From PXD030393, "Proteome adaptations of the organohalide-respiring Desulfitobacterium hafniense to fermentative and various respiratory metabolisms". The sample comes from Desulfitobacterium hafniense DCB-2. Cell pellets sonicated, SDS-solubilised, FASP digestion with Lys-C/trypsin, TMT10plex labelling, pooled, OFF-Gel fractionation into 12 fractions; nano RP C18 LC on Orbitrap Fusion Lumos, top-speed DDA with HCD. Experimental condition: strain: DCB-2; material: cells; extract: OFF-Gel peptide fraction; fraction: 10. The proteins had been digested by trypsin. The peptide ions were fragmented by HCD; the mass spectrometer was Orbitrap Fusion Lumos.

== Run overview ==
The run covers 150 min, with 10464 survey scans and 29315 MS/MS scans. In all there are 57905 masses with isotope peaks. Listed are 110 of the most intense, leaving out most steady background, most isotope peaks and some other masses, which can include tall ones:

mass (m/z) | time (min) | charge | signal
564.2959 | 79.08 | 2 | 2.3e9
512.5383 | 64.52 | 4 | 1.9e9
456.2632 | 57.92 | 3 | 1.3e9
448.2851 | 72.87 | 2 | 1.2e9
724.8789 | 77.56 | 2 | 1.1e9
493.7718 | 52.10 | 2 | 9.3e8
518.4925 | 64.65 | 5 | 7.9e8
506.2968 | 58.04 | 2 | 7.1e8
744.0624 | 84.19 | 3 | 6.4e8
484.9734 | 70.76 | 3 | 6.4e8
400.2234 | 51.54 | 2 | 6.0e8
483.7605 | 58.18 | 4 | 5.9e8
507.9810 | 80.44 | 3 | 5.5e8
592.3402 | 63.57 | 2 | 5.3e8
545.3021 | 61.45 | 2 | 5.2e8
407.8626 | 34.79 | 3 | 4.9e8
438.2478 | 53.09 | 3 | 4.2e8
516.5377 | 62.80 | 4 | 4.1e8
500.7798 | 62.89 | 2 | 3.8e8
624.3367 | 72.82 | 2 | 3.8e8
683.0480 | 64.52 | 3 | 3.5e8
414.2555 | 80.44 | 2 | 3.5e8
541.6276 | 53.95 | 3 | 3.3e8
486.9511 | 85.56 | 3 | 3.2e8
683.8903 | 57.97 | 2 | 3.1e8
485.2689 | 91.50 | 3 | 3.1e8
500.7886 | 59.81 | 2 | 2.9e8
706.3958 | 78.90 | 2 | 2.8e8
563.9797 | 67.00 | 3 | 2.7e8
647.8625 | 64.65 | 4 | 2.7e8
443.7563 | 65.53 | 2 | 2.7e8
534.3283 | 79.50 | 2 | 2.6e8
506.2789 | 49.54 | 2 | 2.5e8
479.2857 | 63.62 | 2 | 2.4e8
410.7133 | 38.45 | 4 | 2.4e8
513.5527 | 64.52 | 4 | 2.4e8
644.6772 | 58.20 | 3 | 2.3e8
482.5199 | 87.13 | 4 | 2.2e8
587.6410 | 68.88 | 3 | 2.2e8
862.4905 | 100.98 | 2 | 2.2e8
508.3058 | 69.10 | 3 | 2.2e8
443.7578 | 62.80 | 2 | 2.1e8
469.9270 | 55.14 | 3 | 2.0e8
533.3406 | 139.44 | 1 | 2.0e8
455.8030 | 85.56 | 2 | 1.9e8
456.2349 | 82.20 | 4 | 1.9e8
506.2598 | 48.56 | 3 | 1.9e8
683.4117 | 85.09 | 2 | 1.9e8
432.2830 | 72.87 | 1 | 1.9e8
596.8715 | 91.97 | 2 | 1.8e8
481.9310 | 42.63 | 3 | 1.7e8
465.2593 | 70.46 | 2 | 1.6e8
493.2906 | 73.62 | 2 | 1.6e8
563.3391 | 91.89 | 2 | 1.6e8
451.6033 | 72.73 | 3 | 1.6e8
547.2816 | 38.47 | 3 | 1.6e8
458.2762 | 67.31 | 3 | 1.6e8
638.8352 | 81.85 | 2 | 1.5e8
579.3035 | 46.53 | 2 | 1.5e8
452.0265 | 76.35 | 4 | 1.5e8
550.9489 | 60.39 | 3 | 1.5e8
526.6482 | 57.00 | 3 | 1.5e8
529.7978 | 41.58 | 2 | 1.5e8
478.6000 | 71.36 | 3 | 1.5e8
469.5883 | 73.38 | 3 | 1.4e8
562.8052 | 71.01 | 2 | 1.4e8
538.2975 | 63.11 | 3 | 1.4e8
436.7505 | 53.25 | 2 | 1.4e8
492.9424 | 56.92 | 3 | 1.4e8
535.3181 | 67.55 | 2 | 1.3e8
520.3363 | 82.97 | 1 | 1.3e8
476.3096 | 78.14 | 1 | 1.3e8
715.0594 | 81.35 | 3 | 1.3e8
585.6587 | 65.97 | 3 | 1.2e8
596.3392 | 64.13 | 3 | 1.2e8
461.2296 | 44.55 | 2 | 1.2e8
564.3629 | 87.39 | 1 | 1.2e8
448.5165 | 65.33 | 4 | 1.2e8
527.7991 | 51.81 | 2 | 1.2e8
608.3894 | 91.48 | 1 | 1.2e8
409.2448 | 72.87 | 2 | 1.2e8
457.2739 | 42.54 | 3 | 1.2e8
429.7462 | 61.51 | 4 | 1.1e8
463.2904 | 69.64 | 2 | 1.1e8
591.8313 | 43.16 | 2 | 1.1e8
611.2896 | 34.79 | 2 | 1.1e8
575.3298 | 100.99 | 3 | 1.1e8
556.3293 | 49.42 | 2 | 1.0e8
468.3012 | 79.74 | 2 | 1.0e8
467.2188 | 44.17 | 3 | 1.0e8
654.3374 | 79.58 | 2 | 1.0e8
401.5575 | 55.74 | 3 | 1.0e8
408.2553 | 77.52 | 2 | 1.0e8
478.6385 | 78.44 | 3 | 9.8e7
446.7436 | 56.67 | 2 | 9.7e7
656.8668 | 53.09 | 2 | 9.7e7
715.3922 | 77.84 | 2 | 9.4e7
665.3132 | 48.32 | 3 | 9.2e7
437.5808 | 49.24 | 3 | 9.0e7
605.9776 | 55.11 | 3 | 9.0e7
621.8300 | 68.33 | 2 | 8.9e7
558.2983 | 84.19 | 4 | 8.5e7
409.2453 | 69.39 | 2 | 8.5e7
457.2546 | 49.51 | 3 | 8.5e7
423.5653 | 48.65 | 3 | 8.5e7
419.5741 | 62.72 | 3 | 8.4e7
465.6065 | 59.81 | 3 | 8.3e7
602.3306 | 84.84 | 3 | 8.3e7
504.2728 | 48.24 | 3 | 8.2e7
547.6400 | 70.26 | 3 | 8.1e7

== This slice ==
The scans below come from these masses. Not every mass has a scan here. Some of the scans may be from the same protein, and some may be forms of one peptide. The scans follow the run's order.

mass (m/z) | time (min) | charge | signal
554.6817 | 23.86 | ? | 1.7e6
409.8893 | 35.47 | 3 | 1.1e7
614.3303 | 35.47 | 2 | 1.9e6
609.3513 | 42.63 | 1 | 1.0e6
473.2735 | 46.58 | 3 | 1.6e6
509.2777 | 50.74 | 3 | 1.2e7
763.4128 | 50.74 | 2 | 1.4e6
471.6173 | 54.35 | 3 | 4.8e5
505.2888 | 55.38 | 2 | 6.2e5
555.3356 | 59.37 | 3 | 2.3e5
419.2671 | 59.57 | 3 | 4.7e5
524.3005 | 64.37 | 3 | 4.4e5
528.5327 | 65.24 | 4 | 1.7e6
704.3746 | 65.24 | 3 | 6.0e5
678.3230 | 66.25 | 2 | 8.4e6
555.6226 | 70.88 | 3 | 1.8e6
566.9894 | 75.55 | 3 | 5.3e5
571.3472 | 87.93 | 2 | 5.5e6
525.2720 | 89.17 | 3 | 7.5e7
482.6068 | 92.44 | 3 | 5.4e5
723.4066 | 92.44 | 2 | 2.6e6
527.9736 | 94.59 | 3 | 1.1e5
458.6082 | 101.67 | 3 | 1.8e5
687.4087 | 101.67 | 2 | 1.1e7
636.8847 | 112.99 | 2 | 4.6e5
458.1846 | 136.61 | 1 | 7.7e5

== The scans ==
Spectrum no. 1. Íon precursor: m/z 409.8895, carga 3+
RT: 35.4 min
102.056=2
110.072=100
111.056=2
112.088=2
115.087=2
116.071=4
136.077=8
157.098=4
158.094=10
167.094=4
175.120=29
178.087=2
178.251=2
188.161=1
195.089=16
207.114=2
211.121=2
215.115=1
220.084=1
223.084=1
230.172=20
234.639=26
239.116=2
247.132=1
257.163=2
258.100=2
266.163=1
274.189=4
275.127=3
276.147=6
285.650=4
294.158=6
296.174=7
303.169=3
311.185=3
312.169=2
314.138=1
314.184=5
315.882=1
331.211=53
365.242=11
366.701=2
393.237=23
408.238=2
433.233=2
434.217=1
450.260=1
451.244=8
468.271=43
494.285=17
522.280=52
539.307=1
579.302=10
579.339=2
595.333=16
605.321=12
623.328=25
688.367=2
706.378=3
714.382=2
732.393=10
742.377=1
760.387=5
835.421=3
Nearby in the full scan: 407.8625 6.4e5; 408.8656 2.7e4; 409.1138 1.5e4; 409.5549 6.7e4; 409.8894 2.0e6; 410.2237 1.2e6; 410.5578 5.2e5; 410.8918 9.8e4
Candidates:
1. (tmt)-YETHHGVR	99%
From: Chaperone protein ClpB (clpB, B8FXB9)
Interpreted peaks:
110.072,Imm-H
331.211,y3
522.280,b2
468.271,y4
175.120,y1
234.639,y4++
623.328,b3
393.237,b1
230.172,intact tag
494.285,a2
595.333,a3
195.089,HG internal
365.242,a1
158.094,y1-NH3
732.393,a4
136.077,Imm-Y
451.244,y4-NH3
294.158,HGV internal
760.387,b4
314.184,y3-NH3
167.094,HG-CO internal
274.189,y2
157.098,GV internal
706.378,y6
835.421,y7
275.127,HH internal
303.169,y5++
211.121,TH-CO internal
239.116,TH internal
688.367,y6-H2O
112.088,Imm-R-NH3
102.056,Imm-E
257.163,y2-NH3
742.377,b4-H2O
450.260,y4-H2O
247.132,HH-CO internal

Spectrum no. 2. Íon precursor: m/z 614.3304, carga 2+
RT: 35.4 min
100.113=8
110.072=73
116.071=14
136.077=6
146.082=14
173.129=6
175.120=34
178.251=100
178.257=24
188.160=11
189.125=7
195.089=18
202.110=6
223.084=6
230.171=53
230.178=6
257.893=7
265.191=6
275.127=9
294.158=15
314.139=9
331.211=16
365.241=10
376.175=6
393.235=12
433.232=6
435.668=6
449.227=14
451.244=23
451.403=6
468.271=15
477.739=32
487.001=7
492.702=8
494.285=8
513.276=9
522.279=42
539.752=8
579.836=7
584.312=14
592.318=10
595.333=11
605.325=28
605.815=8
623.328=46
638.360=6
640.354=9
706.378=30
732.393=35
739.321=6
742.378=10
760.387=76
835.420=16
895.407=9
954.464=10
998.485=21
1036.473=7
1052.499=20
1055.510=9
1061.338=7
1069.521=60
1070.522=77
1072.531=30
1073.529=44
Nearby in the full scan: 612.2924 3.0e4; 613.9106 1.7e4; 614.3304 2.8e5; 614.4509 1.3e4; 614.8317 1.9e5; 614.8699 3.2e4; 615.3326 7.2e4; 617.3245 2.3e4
The same neutral mass as scan 1, at another charge and at about the same time. Recurring here: scan 1's b2, b3, b4, y1, y3, y4, y6 and y7.
Candidates:
1. (tmt)-YETHHGVR	99%
From: Chaperone protein ClpB (clpB, B8FXB9)
Interpreted peaks:
760.387,b4
110.072,Imm-H
230.171,intact tag
623.328,b3
522.279,b2
732.393,a4
175.120,y1
477.739,b6++
706.378,y6
605.325,y5
451.244,y4-NH3
195.089,HG internal
331.211,y3
835.420,y7
468.271,y4
294.158,HGV internal
449.227,b5++
393.235,b1
595.333,a3
365.241,a1
954.464,b6
742.378,b4-H2O
275.127,HH internal
605.815,prec-NH3++
494.285,a2
376.175,THH internal
136.077,Imm-Y

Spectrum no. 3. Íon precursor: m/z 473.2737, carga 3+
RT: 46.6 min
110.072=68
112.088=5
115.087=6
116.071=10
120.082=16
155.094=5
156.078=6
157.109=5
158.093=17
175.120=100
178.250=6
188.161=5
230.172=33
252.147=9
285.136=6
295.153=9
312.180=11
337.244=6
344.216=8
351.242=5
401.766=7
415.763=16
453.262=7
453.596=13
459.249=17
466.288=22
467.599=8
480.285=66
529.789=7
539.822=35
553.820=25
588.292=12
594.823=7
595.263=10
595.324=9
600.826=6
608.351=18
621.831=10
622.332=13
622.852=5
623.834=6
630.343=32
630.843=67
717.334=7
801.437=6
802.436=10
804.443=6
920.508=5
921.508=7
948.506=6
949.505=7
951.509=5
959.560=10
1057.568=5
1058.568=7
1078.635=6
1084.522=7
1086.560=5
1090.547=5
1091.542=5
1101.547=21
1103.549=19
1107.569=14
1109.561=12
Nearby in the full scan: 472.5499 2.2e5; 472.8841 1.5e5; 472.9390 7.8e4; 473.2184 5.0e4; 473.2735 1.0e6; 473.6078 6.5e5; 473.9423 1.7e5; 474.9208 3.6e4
Candidates:
1. (tmt)-NK(tmt)EEFHR	99%
From: Chromosome segregation ATPase-like protein (Dhaf_0670, B8FVU9)
Interpreted peaks:
175.120,y1
110.072,Imm-H
480.285,b4++
230.172,intact tag
553.820,b5++
459.249,y3
158.093,y1-NH3
415.763,b3++
120.082,Imm-F
588.292,y4
312.180,y2
959.560,b4
295.153,y2-NH3
344.216,b1
467.599,prec-NH3+++
717.334,y5
285.136,FH internal
112.088,Imm-R-NH3
351.242,b2++
157.109,y1-H2O
1057.568,y6-NH3

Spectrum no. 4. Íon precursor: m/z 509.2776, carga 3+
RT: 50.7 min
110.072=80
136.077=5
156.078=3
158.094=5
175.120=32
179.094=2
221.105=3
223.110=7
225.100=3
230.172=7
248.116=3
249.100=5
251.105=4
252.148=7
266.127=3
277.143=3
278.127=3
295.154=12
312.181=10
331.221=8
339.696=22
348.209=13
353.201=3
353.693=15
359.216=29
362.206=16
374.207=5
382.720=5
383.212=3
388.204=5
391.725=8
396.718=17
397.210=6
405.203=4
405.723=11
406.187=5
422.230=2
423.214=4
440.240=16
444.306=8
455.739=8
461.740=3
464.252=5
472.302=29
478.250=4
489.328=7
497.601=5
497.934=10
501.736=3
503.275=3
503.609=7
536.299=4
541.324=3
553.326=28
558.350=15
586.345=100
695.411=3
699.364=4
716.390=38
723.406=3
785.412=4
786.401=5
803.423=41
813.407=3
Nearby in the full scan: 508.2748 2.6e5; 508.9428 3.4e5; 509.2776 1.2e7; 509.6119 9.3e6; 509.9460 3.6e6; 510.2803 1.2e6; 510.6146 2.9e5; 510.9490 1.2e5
Candidates:
1. (tmt)-EINHSYLQHR	99%
From: DNA topoisomerase (ATP-hydrolyzing) (Dhaf_2677, B8FW91)
Interpreted peaks:
586.345,b3
110.072,Imm-H
803.423,y6
716.390,y5
175.120,y1
359.216,b1
472.302,b2
553.326,y4
396.718,b5-H2O++
362.206,b4++
440.240,y3
558.350,a3
353.693,b4-NH3++
295.154,y2-NH3
405.723,b5++
312.181,y2
444.306,a2
331.221,a1
230.172,intact tag
503.609,prec-NH3+++
223.110,SY-CO internal
397.210,b5-NH3++
158.094,y1-NH3
136.077,Imm-Y
786.401,y6-NH3
478.250,b6-H2O++
699.364,y5-NH3
423.214,y3-NH3
785.412,y6-H2O
251.105,SY internal
536.299,y4-NH3
723.406,b4
225.100,HS internal
695.411,a4
266.127,QH internal
503.275,prec-H2O+++
353.201,b4-H2O++
461.740,y7-H2O++
422.230,y3-H2O

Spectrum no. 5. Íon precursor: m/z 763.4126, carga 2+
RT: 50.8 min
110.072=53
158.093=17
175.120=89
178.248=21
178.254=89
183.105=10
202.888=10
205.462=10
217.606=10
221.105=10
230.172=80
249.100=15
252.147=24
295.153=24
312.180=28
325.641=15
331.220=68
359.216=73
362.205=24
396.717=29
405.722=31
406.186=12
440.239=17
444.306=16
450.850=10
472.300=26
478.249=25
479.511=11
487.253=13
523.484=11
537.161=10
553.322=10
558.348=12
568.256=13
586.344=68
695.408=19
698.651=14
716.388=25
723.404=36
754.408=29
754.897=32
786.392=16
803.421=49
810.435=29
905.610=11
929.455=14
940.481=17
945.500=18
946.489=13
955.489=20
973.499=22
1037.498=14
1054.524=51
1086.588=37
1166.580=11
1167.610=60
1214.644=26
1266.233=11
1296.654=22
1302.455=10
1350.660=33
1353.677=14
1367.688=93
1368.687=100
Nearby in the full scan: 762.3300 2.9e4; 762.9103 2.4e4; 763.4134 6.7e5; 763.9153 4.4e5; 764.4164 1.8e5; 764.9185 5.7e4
Same neutral mass as scan 4, at another charge and at about the same time. The peaks in common include scan 4's b4, b5++, y1, y2, y3, y4, y5 and y6.
Candidates:
1. (tmt)-EINHSYLQHR	99%
From: DNA topoisomerase (ATP-hydrolyzing) (Dhaf_2677, B8FW91)
Interpreted peaks:
175.120,y1
230.172,intact tag
359.216,b1
331.220,a1
586.344,b3
1167.610,y9
110.072,Imm-H
1054.524,y8
803.421,y6
1086.588,b7
723.404,b4
754.897,prec-NH3++
405.722,b5++
754.408,prec-H2O++
396.717,b5-H2O++
810.435,b5
312.180,y2
472.300,b2
1214.644,b8
478.249,b6-H2O++
716.388,y5
295.153,y2-NH3
973.499,b6
955.489,b6-H2O
695.408,a4
945.500,a6
158.093,y1-NH3
940.481,y7
440.239,y3
444.306,a2
786.392,y6-NH3
1037.498,y8-NH3
487.253,b6++
558.348,a3
553.322,y4

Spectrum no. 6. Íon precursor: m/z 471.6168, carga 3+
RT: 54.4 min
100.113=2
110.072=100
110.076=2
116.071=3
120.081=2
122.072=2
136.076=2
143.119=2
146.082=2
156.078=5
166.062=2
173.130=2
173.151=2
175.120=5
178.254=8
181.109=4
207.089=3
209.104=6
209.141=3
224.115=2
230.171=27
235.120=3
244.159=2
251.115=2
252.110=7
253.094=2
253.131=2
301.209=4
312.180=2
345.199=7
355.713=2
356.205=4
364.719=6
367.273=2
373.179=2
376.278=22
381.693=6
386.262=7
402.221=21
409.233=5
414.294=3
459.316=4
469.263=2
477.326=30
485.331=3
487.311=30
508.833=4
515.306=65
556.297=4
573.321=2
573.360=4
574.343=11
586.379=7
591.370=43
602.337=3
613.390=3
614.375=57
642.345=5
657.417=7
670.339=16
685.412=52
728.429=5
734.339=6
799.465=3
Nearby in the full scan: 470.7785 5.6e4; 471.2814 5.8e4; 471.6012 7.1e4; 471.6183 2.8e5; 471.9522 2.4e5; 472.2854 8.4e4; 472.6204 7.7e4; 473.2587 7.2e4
Candidates:
1. (tmt)-DGIVAHNTK(tmt)	99%
From: 4Fe-4S ferredoxin iron-sulfur binding domain protein (Dhaf_3360, B8G2M8)
Interpreted peaks:
110.072,Imm-H
515.306,b3
614.375,b4
685.412,b5
591.370,y3
487.311,a3
477.326,y2
230.171,intact tag
376.278,y1
402.221,b2
574.343,y3-NH3
586.379,a4
252.110,HN internal
345.199,b1
657.417,a5
364.719,y4++
209.104,AH internal
728.429,y4
459.316,y2-H2O
573.360,y3-H2O
356.205,y4-NH3++
181.109,AH-CO internal
799.465,y5
355.713,y4-H2O++
224.115,HN-CO internal

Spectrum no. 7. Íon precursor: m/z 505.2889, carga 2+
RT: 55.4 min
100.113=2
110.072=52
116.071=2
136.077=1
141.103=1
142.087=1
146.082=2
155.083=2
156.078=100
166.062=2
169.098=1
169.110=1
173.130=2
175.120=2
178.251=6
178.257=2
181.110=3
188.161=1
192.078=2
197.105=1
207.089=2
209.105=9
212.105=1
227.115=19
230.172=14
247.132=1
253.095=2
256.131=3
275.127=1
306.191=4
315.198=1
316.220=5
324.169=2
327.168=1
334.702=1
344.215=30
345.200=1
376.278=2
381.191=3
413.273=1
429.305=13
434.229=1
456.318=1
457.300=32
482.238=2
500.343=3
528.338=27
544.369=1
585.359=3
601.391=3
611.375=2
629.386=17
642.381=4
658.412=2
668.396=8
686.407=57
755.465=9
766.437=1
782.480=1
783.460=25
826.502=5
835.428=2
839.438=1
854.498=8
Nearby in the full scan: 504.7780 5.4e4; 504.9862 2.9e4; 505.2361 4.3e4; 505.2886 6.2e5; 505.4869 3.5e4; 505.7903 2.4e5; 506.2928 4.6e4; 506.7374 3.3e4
Candidates:
1. (tmt)-GLGSFGSR	85%
Interpreted peaks:
457.300,b3
230.172,intact tag
429.305,a3
175.120,y1

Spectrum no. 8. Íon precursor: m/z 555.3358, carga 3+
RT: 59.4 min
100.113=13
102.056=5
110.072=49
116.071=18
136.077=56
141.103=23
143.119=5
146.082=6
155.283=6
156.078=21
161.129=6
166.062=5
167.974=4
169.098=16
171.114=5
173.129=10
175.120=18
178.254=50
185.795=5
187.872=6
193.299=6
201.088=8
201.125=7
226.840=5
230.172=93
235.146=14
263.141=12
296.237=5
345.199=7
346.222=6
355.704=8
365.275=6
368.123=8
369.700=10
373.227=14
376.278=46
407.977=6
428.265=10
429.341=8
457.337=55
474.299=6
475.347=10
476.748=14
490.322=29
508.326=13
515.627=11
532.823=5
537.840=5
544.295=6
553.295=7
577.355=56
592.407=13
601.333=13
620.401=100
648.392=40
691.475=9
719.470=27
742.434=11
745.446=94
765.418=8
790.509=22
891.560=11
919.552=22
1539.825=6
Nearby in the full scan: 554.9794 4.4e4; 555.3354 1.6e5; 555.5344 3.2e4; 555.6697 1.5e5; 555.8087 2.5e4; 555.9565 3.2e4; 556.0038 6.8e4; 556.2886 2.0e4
Candidates:
1. K(tmt)VYVAEPASNK(tmt)	99%
From: 4Fe-4S ferredoxin iron-sulfur binding domain protein (Dhaf_3360, B8G2M8)
Interpreted peaks:
620.401,b3
745.446,y5
230.172,intact tag
577.355,y3
136.077,Imm-Y
457.337,b2
376.278,y1
648.392,y4
490.322,y2
719.470,b4
141.103,PA-CO internal
790.509,b5
919.552,b6
169.098,PA internal
373.227,y5++
235.146,VY-CO internal
592.407,a3
263.141,VY internal
891.560,a6
691.475,a4
429.341,a2
201.088,AE internal
143.119,VA-CO internal
102.056,Imm-E
171.114,VA internal

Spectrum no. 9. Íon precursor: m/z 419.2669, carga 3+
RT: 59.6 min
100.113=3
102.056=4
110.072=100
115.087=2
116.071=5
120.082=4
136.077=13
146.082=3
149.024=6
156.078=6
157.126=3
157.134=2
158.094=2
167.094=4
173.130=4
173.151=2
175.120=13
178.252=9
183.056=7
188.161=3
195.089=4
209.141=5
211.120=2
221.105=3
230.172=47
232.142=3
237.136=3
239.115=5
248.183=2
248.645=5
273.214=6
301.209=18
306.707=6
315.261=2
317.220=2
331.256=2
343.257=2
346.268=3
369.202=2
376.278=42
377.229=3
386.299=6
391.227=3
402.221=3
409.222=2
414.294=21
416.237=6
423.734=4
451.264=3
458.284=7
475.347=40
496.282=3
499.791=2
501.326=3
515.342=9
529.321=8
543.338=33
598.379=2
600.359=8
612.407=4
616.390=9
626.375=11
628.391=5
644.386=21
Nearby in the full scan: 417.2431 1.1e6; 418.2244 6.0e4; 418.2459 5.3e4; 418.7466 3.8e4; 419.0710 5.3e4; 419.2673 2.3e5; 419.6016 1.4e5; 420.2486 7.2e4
Candidates:
1. (tmt)-ALETHVK(tmt)	99%
From: Hydrogenase large subunit domain protein (Dhaf_0996, B8FYG9)
Interpreted peaks:
110.072,Imm-H
230.172,intact tag
376.278,y1
475.347,y2
543.338,b3
644.386,b4
414.294,b2
301.209,b1
626.375,b4-H2O
616.390,a4
515.342,a3
273.214,a1
306.707,y3++
386.299,a2
209.141,HV-CO internal
239.115,TH internal
612.407,y3
102.056,Imm-E
221.105,TH-H2O internal
391.227,b5++
237.136,HV internal
211.120,TH-CO internal

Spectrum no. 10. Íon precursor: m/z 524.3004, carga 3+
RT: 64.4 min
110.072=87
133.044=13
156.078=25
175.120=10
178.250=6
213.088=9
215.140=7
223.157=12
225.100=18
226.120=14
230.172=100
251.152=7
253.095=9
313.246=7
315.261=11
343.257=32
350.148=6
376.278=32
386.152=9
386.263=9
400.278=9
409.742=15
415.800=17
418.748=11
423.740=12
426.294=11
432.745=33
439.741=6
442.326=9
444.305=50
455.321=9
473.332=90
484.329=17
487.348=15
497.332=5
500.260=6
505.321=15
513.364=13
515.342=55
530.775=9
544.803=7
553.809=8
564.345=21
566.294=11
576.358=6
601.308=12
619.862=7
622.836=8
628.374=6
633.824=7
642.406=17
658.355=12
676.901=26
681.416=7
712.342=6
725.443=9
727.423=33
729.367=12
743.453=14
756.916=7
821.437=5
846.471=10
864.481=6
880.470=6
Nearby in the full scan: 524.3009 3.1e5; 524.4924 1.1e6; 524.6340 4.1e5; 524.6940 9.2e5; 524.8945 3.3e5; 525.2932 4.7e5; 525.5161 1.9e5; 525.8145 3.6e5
Candidates:
1. (tmt)-LVAETVQTTSHR	99%
From: Sigma54 specific transcriptional regulator, Fis family (Dhaf_0464, B8G208)
Interpreted peaks:
230.172,intact tag
110.072,Imm-H
343.257,b1
642.406,b4
743.453,b5
513.364,b3
729.367,y6
601.308,y5
315.261,a1
175.120,y1
442.326,b2
725.443,b5-H2O
712.342,y6-NH3
500.260,y4

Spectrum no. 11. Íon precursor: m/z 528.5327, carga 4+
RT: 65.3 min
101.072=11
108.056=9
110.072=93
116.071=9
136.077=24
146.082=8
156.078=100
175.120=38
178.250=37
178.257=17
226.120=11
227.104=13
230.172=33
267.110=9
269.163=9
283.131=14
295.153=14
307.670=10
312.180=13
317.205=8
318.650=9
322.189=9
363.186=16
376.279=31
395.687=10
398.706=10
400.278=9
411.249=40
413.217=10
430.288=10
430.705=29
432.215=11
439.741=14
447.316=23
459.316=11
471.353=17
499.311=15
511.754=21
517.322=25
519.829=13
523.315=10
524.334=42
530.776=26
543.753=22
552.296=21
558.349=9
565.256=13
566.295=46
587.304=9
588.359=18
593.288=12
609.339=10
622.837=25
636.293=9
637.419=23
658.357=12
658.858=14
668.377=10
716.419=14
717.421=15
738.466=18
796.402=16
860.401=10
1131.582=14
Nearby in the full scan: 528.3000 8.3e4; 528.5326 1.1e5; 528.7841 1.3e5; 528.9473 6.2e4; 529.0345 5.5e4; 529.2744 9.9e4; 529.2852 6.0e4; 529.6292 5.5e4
Candidates:
1. (tmt)-M(ox)QHM(ox)APEVSTTLIVHR	99%
From: Chromosome segregation ATPase-like protein (Dhaf_0670, B8FVU9)
Interpreted peaks:
110.072,Imm-H
524.334,y4
411.249,y3
175.120,y1
230.172,intact tag
430.705,b5++
637.419,y5
543.753,b7++
738.466,y6
796.402,b5-CH4SO
295.153,y2-NH3
312.180,y2
593.288,b8++
101.072,Imm-Q
860.401,b5

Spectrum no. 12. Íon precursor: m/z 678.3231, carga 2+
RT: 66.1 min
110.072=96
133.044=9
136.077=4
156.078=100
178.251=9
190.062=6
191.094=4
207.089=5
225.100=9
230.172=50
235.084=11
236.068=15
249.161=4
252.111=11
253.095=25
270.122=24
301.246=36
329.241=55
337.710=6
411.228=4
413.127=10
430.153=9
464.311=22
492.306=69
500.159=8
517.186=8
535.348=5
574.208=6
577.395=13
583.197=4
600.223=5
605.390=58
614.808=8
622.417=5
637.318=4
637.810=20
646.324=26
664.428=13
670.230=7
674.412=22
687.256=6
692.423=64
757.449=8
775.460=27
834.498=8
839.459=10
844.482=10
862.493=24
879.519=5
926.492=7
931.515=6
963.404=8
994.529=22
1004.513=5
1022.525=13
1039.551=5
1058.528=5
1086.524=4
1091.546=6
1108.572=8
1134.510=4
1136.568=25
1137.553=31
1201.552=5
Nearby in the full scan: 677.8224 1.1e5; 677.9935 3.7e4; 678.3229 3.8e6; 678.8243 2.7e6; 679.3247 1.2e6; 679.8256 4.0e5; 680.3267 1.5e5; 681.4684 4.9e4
Candidates:
1. (tmt)-VYLSM(ox)SC(cam)NH	99%
From: 4Fe-4S ferredoxin iron-sulfur binding domain protein (Dhaf_3360, B8G2M8)
Interpreted peaks:
156.078,y1
110.072,Imm-H
492.306,b2
692.423,b4
605.390,b3
329.241,b1
230.172,intact tag
301.246,a1
775.460,b5-CH4SO
646.324,prec-CH4SO++
1136.568,b8-CH4SO
253.095,y2-NH3
270.122,y2
862.493,b6-CH4SO
674.412,b4-H2O
464.311,a2
577.395,a3
1022.525,b7-CH4SO
664.428,a4
252.111,y2-H2O
413.127,y3-NH3
839.459,b5
133.044,Imm-C(cam)
430.153,y3
517.186,y4
500.159,y4-NH3
963.404,y8-CH4SO
926.492,b6
687.256,y6-CH4SO
600.223,y5-CH4SO
1058.528,a7
136.077,Imm-Y
1086.524,b7

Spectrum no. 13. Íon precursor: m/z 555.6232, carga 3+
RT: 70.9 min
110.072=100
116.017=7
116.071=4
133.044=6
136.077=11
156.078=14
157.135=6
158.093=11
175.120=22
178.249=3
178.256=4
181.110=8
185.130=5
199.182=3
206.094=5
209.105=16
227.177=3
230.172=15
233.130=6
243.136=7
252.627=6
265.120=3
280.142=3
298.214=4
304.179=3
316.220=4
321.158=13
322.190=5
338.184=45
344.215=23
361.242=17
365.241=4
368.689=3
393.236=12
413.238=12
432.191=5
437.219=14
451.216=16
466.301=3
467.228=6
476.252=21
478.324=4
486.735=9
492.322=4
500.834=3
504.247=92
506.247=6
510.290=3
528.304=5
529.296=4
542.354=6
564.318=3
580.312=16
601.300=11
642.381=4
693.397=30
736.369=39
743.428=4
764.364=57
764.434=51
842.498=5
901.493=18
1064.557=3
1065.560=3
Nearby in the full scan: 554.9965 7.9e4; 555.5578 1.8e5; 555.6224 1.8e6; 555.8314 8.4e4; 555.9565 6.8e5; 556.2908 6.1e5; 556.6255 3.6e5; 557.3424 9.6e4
Candidates:
1. (tmt)-NC(cam)PYHAIIEYR	99%
From: Hydrogenase large subunit domain protein (Dhaf_0996, B8FYG9)
Interpreted peaks:
110.072,Imm-H
504.247,b2
764.364,b4
764.434,y6
338.184,y2
736.369,a4
693.397,y5
344.215,b1
175.120,y1
476.252,a2
901.493,y7
580.312,y4
451.216,b5++
209.105,HA internal
230.172,intact tag
321.158,y2-NH3
601.300,b3
136.077,Imm-Y
158.093,y1-NH3
486.735,b6++
181.110,HA-CO internal
243.136,IE internal
157.135,AI-CO internal
467.228,y3
133.044,Imm-C(cam)
185.130,AI internal
322.190,HAI internal
316.220,a1
298.214,AII internal
1065.560,y8 isotope
227.177,II internal
1064.557,y8
199.182,II-CO internal

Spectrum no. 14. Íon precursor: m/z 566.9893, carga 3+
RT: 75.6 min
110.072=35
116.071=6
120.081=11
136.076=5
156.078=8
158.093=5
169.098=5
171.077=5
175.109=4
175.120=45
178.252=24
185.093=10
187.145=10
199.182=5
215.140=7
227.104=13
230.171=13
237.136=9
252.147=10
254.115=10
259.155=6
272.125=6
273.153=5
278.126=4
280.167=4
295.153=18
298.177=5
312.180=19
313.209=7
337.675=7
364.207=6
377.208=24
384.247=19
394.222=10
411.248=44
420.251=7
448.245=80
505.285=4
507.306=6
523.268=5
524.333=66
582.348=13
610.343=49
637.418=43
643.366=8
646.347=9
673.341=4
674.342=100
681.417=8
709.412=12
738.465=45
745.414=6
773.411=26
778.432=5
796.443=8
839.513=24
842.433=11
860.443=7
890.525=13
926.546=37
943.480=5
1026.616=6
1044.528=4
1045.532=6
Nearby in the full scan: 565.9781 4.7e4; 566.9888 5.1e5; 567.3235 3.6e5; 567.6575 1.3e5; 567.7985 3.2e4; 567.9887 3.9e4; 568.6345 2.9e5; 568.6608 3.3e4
Against scan 11, this peptide measures about 412.16 Da lighter. Recurring here: that scan's y1, y2, y3, y4, y5 and y6. Shifted by that mass: that scan's b5 to 448.245 (b2 here).
Candidates:
1. (tmt)-M(ox)APEVSTTLIVHR	99%
From: Chromosome segregation ATPase-like protein (Dhaf_0670, B8FVU9)
Interpreted peaks:
674.342,b4
448.245,b2
524.333,y4
610.343,b4-CH4SO
175.120,y1
738.465,y6
411.248,y3
637.418,y5
926.546,y8
110.072,Imm-H
773.411,b5
377.208,b1
839.513,y7
384.247,b2-CH4SO
312.180,y2
295.153,y2-NH3
227.104,PE internal
230.171,intact tag
709.412,b5-CH4SO
842.433,b6-H2O
394.222,y3-NH3
187.145,TL-CO internal
646.347,a4
237.136,VH internal
796.443,b6-CH4SO
860.443,b6
215.140,TL internal
420.251,a2
745.414,a5
1045.532,b8-H2O isotope
507.306,y4-NH3
943.480,b7-H2O
158.093,y1-NH3
169.098,AP internal
1044.528,b8-H2O

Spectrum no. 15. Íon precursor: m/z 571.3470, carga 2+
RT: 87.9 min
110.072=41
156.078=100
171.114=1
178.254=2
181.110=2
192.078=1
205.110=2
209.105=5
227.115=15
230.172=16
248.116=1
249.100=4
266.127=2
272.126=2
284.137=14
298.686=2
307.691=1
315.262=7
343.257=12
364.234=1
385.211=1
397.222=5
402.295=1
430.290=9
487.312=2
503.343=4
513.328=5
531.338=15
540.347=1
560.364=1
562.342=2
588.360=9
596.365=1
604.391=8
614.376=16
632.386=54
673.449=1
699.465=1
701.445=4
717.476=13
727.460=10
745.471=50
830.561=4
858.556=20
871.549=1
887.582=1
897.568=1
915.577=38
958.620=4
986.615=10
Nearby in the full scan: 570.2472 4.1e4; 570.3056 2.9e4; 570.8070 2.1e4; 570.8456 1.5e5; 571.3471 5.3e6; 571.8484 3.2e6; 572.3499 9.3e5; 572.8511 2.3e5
Candidates:
1. (tmt)-LSTTLLGAH	99%
From: Transcriptional regulator, GntR family (Dhaf_2930, B8FYN0)
Interpreted peaks:
156.078,y1
632.386,b4
745.471,b5
110.072,Imm-H
915.577,b7
858.556,b6
614.376,b4-H2O
230.172,intact tag
531.338,b3
227.115,y2
284.137,y3
717.476,a5
343.257,b1
727.460,b5-H2O
986.615,b8
430.290,b2
604.391,a4
315.262,a1
397.222,y4
209.105,y2-H2O
513.328,b3-H2O
958.620,a8
503.343,a3
830.561,a6
266.127,y3-H2O
562.342,prec-H2O++
402.295,a2
171.114,LG internal
897.568,b7-H2O
887.582,a7

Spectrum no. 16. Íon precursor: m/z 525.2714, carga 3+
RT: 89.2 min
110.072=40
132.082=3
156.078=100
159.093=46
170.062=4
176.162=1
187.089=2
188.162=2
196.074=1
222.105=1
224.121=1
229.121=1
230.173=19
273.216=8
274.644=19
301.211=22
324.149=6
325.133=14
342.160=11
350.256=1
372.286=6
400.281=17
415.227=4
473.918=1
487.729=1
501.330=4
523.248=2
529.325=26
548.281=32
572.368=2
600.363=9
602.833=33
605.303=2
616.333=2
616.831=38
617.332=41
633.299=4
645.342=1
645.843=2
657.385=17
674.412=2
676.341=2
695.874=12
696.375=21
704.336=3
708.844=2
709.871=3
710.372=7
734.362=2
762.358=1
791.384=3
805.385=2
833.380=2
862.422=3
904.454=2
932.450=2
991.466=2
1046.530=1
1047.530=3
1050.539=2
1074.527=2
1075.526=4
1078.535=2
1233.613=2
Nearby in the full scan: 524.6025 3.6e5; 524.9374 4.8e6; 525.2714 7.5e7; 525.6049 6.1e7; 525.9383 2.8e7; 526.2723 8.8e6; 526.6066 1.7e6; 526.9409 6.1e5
Candidates: unknown

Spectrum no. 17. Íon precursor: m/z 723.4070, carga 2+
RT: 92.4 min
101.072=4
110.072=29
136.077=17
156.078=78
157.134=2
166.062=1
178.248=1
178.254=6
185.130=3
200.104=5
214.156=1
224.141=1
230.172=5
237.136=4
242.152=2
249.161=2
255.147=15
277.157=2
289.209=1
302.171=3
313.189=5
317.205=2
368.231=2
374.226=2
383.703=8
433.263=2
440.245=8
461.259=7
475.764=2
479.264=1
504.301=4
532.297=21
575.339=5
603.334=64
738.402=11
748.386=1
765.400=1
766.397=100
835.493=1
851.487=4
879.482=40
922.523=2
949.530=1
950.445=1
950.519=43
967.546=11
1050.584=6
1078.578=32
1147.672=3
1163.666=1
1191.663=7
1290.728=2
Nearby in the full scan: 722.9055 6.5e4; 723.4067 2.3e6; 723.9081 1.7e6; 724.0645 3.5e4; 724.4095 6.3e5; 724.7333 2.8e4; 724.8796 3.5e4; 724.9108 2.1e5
Candidates:
1. (tmt)-SGSAAYLAQLVH	99%
From: Mg chelatase, subunit ChlI (Dhaf_3733, B8FRI9)
Interpreted peaks:
766.397,b6
156.078,y1
603.334,b5
950.519,b8
879.482,b7
1078.578,b9
110.072,Imm-H
532.297,b4
136.077,Imm-Y
255.147,y2
738.402,a6
1191.663,b10
461.259,b3
1050.584,a9
575.339,a5
230.172,intact tag
200.104,AQ internal
313.189,LAQ internal
237.136,y2-H2O
504.301,a4
851.487,a7
101.072,Imm-Q
185.130,LA internal
368.231,y3
249.161,YL-CO internal
433.263,a3
922.523,a8
374.226,b2
317.205,b1
242.152,QL internal
277.157,YL internal
1290.728,b11
157.134,LA-CO internal
1163.666,a10
479.264,y4-NH3
748.386,b6-H2O
214.156,QL-CO internal
289.209,a1

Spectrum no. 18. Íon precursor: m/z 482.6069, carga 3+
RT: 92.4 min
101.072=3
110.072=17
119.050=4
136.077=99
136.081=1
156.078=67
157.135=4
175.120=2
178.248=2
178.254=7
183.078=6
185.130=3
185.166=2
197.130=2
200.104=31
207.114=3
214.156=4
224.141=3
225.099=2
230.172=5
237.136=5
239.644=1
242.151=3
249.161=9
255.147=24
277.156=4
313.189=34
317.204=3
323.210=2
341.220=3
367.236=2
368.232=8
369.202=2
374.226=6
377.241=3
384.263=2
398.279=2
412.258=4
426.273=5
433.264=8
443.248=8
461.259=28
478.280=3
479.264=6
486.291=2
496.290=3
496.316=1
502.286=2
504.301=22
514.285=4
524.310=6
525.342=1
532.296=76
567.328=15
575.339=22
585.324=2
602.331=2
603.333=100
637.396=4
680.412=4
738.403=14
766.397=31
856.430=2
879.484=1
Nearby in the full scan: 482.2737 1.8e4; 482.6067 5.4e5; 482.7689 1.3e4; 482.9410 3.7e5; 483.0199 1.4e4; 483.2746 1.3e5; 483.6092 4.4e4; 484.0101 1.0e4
The same neutral mass as scan 17, at another charge and at about the same time. Shared peaks include scan 17's b3, b4, b5, b6, b7, y1, y2 and y3.
Candidates:
1. (tmt)-SGSAAYLAQLVH	99%
From: Mg chelatase, subunit ChlI (Dhaf_3733, B8FRI9)
Interpreted peaks:
603.333,b5
136.077,Imm-Y
532.296,b4
156.078,y1
313.189,LAQ internal
200.104,AQ internal
766.397,b6
461.259,b3
255.147,y2
504.301,a4
575.339,a5
110.072,Imm-H
567.328,y5
738.403,a6
249.161,YL-CO internal
433.264,a3
368.232,y3
443.248,b3-H2O
479.264,y4-NH3
374.226,b2
230.172,intact tag
426.273,LAQL internal
237.136,y2-H2O
157.135,LA-CO internal
514.285,b4-H2O
214.156,QL-CO internal
412.258,AQLV internal
277.156,YL internal
680.412,y6
242.151,QL internal
478.280,y4-H2O
341.220,QLV internal
496.290,y4
101.072,Imm-Q
185.130,LA internal
317.204,b1
585.324,b5-H2O
879.484,b7

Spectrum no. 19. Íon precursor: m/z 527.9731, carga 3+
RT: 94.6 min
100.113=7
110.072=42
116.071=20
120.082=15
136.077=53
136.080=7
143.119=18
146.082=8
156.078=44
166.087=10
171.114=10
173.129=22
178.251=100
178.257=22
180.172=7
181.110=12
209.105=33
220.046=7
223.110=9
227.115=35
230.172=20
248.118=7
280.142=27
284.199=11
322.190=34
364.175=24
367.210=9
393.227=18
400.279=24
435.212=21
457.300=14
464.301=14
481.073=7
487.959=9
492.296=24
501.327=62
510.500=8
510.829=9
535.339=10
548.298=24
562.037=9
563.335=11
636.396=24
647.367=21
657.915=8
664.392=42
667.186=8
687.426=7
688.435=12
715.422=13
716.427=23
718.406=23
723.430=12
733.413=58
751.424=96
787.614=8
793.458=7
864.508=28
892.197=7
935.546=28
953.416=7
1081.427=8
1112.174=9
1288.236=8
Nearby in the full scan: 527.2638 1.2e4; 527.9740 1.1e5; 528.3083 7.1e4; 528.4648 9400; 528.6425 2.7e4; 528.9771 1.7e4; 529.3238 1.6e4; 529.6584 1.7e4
Candidates:
1. (tmt)-IGTYSLAVLAHAH	99%
From: Methylthioribose-1-phosphate isomerase (mtnA, B8FRM1)
Interpreted peaks:
751.424,b5
501.327,b3
733.413,b5-H2O
136.077,Imm-Y
156.078,y1
110.072,Imm-H
664.392,b4
227.115,y2
322.190,LAH internal
209.105,y2-H2O
864.508,b6
935.546,b7
280.142,AHA internal
364.175,y3
400.279,b2
636.396,a4
548.298,y5
718.406,y7
647.367,y6
435.212,y4
230.172,intact tag
143.119,AV-CO internal
393.227,LAHA internal
723.430,a5
284.199,LAV internal
171.114,AV internal

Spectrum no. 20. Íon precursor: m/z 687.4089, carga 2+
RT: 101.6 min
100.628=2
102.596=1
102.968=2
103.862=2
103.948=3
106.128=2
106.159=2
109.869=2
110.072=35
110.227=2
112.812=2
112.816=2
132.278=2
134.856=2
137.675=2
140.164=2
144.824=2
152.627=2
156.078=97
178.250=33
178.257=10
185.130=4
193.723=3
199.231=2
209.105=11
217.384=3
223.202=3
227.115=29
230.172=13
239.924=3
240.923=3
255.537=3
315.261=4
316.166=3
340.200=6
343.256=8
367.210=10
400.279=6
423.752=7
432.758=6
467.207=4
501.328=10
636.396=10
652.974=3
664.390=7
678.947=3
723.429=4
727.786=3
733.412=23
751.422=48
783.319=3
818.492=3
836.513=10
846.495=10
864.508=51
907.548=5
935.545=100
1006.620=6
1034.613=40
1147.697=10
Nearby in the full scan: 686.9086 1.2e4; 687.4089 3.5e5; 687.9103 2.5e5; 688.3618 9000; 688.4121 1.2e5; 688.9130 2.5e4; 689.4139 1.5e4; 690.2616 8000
Against scan 19, this peptide measures about 208.09 Da lighter. Shared peaks include that scan's b2, b3, b4, b5, b6, b7, y1 and y2. Shifted by that mass: scan 19's y5 to 340.200 (y3 here).
Candidates:
1. (tmt)-IGTYSLAVLAH	99%
From: Methylthioribose-1-phosphate isomerase (mtnA, B8FRM1)
Interpreted peaks:
935.545,b7
156.078,y1
864.508,b6
751.422,b5
1034.613,b8
110.072,Imm-H
227.115,y2
733.412,b5-H2O
230.172,intact tag
209.105,y2-H2O
836.513,a6
1147.697,b9
636.396,a4
501.328,b3
846.495,b6-H2O
343.256,b1
664.390,b4
1006.620,a8
340.200,y3
400.279,b2
907.548,a7
315.261,a1
185.130,LA internal
723.429,a5

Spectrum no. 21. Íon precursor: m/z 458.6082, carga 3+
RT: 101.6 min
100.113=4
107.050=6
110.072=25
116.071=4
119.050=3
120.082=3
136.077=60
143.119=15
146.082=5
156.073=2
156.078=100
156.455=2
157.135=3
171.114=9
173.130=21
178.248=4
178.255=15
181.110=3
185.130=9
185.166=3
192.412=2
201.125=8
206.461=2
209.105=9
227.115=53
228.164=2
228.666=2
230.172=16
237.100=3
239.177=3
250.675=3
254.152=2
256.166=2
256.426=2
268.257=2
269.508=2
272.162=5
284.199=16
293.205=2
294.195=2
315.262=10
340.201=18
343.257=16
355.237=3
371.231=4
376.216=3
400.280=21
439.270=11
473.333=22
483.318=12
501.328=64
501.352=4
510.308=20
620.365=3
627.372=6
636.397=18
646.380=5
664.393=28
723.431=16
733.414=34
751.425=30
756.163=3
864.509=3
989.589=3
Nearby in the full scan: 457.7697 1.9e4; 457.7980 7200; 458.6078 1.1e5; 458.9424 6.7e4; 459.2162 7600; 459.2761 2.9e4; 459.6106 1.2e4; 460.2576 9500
Same neutral mass as scan 20, in a different charge state and at about the same time. The peaks in common include scan 20's b2, b3, b4, b5, b6, y1, y2 and y3.
Candidates:
1. (tmt)-IGTYSLAVLAH	99%
From: Methylthioribose-1-phosphate isomerase (mtnA, B8FRM1)
Interpreted peaks:
156.078,y1
501.328,b3
136.077,Imm-Y
227.115,y2
733.414,b5-H2O
751.425,b5
664.393,b4
110.072,Imm-H
473.333,a3
400.280,b2
173.130,SL-CO internal
510.308,y5
636.397,a4
340.201,y3
230.172,intact tag
284.199,LAV internal
723.431,a5
343.257,b1
143.119,AV-CO internal
483.318,b3-H2O
439.270,y4
315.262,a1
185.130,LA internal
171.114,AV internal
209.105,y2-H2O
201.125,SL internal
646.380,b4-H2O
272.162,SLA internal
371.231,SLAV internal
864.509,b6
355.237,AVLA internal
157.135,LA-CO internal
254.152,SLA-H2O internal

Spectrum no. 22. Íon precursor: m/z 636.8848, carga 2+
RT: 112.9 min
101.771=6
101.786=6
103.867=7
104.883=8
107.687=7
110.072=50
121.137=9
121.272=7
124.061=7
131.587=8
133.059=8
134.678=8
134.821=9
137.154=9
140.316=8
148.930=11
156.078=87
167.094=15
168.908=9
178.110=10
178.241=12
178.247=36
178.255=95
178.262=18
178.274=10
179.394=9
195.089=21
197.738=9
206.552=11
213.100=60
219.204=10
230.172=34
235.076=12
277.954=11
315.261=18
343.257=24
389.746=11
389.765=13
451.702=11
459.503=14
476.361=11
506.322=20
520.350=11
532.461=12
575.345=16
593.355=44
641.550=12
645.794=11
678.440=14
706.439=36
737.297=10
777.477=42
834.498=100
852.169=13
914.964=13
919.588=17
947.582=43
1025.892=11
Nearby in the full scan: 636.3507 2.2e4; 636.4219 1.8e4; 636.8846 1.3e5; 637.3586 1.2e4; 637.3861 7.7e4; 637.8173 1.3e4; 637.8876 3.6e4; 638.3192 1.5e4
Candidates:
1. (tmt)-IYSIAGLLGH	99%
From: Mg chelatase, subunit ChlI (Dhaf_3733, B8FRI9)
Interpreted peaks:
834.498,b6
156.078,y1
213.100,y2
110.072,Imm-H
593.355,b3
947.582,b7
777.477,b5
706.439,b4
230.172,intact tag
343.257,b1
195.089,y2-H2O
506.322,b2
315.261,a1
919.588,a7
575.345,b3-H2O
678.440,a4

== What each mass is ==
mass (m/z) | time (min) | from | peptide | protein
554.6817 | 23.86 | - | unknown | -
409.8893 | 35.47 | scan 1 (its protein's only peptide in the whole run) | (tmt)-YETHHGVR | clpB (rests on one peptide)
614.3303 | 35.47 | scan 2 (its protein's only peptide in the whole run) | (tmt)-YETHHGVR | clpB (rests on one peptide)
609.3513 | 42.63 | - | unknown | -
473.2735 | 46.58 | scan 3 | (tmt)-NK(tmt)EEFHR | Chromosome segregation ATPase-like protein (B8FVU9)
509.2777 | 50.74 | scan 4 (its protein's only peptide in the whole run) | (tmt)-EINHSYLQHR | DNA topoisomerase (ATP-hydrolyzing) (B8FW91) (rests on one peptide)
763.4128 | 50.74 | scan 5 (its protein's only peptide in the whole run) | (tmt)-EINHSYLQHR | DNA topoisomerase (ATP-hydrolyzing) (B8FW91) (rests on one peptide)
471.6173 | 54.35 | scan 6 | (tmt)-DGIVAHNTK(tmt) | 4Fe-4S ferredoxin iron-sulfur binding domain protein (B8G2M8)
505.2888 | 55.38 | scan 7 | (tmt)-GLGSFGSR | -
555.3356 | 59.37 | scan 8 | K(tmt)VYVAEPASNK(tmt) | 4Fe-4S ferredoxin iron-sulfur binding domain protein (B8G2M8)
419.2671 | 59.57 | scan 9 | (tmt)-ALETHVK(tmt) | Hydrogenase large subunit domain protein (B8FYG9)
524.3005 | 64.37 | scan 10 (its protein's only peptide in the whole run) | (tmt)-LVAETVQTTSHR | Sigma54 specific transcriptional regulator, Fis family (B8G208) (rests on one peptide)
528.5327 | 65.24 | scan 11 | (tmt)-M(ox)QHM(ox)APEVSTTLIVHR | Chromosome segregation ATPase-like protein (B8FVU9)
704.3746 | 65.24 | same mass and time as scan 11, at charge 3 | (tmt)-M(ox)QHM(ox)APEVSTTLIVHR | Chromosome segregation ATPase-like protein (B8FVU9)
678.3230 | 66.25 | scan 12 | (tmt)-VYLSM(ox)SC(cam)NH | 4Fe-4S ferredoxin iron-sulfur binding domain protein (B8G2M8)
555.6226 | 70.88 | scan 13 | (tmt)-NC(cam)PYHAIIEYR | Hydrogenase large subunit domain protein (B8FYG9)
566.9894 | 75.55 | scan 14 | (tmt)-M(ox)APEVSTTLIVHR | Chromosome segregation ATPase-like protein (B8FVU9)
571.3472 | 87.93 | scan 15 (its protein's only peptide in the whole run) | (tmt)-LSTTLLGAH | Transcriptional regulator, GntR family (B8FYN0) (rests on one peptide)
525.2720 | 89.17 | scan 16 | unknown | -
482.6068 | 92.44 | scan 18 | (tmt)-SGSAAYLAQLVH | Mg chelatase, subunit ChlI (B8FRI9)
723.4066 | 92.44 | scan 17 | (tmt)-SGSAAYLAQLVH | Mg chelatase, subunit ChlI (B8FRI9)
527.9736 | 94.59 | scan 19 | (tmt)-IGTYSLAVLAHAH | mtnA
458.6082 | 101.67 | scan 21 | (tmt)-IGTYSLAVLAH | mtnA
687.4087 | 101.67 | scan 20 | (tmt)-IGTYSLAVLAH | mtnA
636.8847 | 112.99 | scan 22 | (tmt)-IYSIAGLLGH | Mg chelatase, subunit ChlI (B8FRI9)
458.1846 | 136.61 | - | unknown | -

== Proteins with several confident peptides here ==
- Scans 3, 11 and 14: 3 peptides of Chromosome segregation ATPase-like protein (Dhaf_0670, B8FVU9). These scans cover residues 146-152 and 1068-1083 of its 1159 residues.
- Scans 6, 8 and 12: 3 peptides of 4Fe-4S ferredoxin iron-sulfur binding domain protein (Dhaf_3360, B8G2M8). These scans cover residues 84-103 and 124-132 of its 224 residues.
- Scans 9 and 13: 2 peptides of Hydrogenase large subunit domain protein (Dhaf_0996, B8FYG9). These scans cover residues 133-143 and 404-410 of its 454 residues.
- Scans 17, 18 and 22: 2 peptides of Mg chelatase, subunit ChlI (Dhaf_3733, B8FRI9). These scans cover residues 154-165 and 251-260 of its 507 residues.
- Scans 19, 20 and 21: 2 peptides of Methylthioribose-1-phosphate isomerase (mtnA, B8FRM1). These scans cover residues 247-259 of its 345 residues.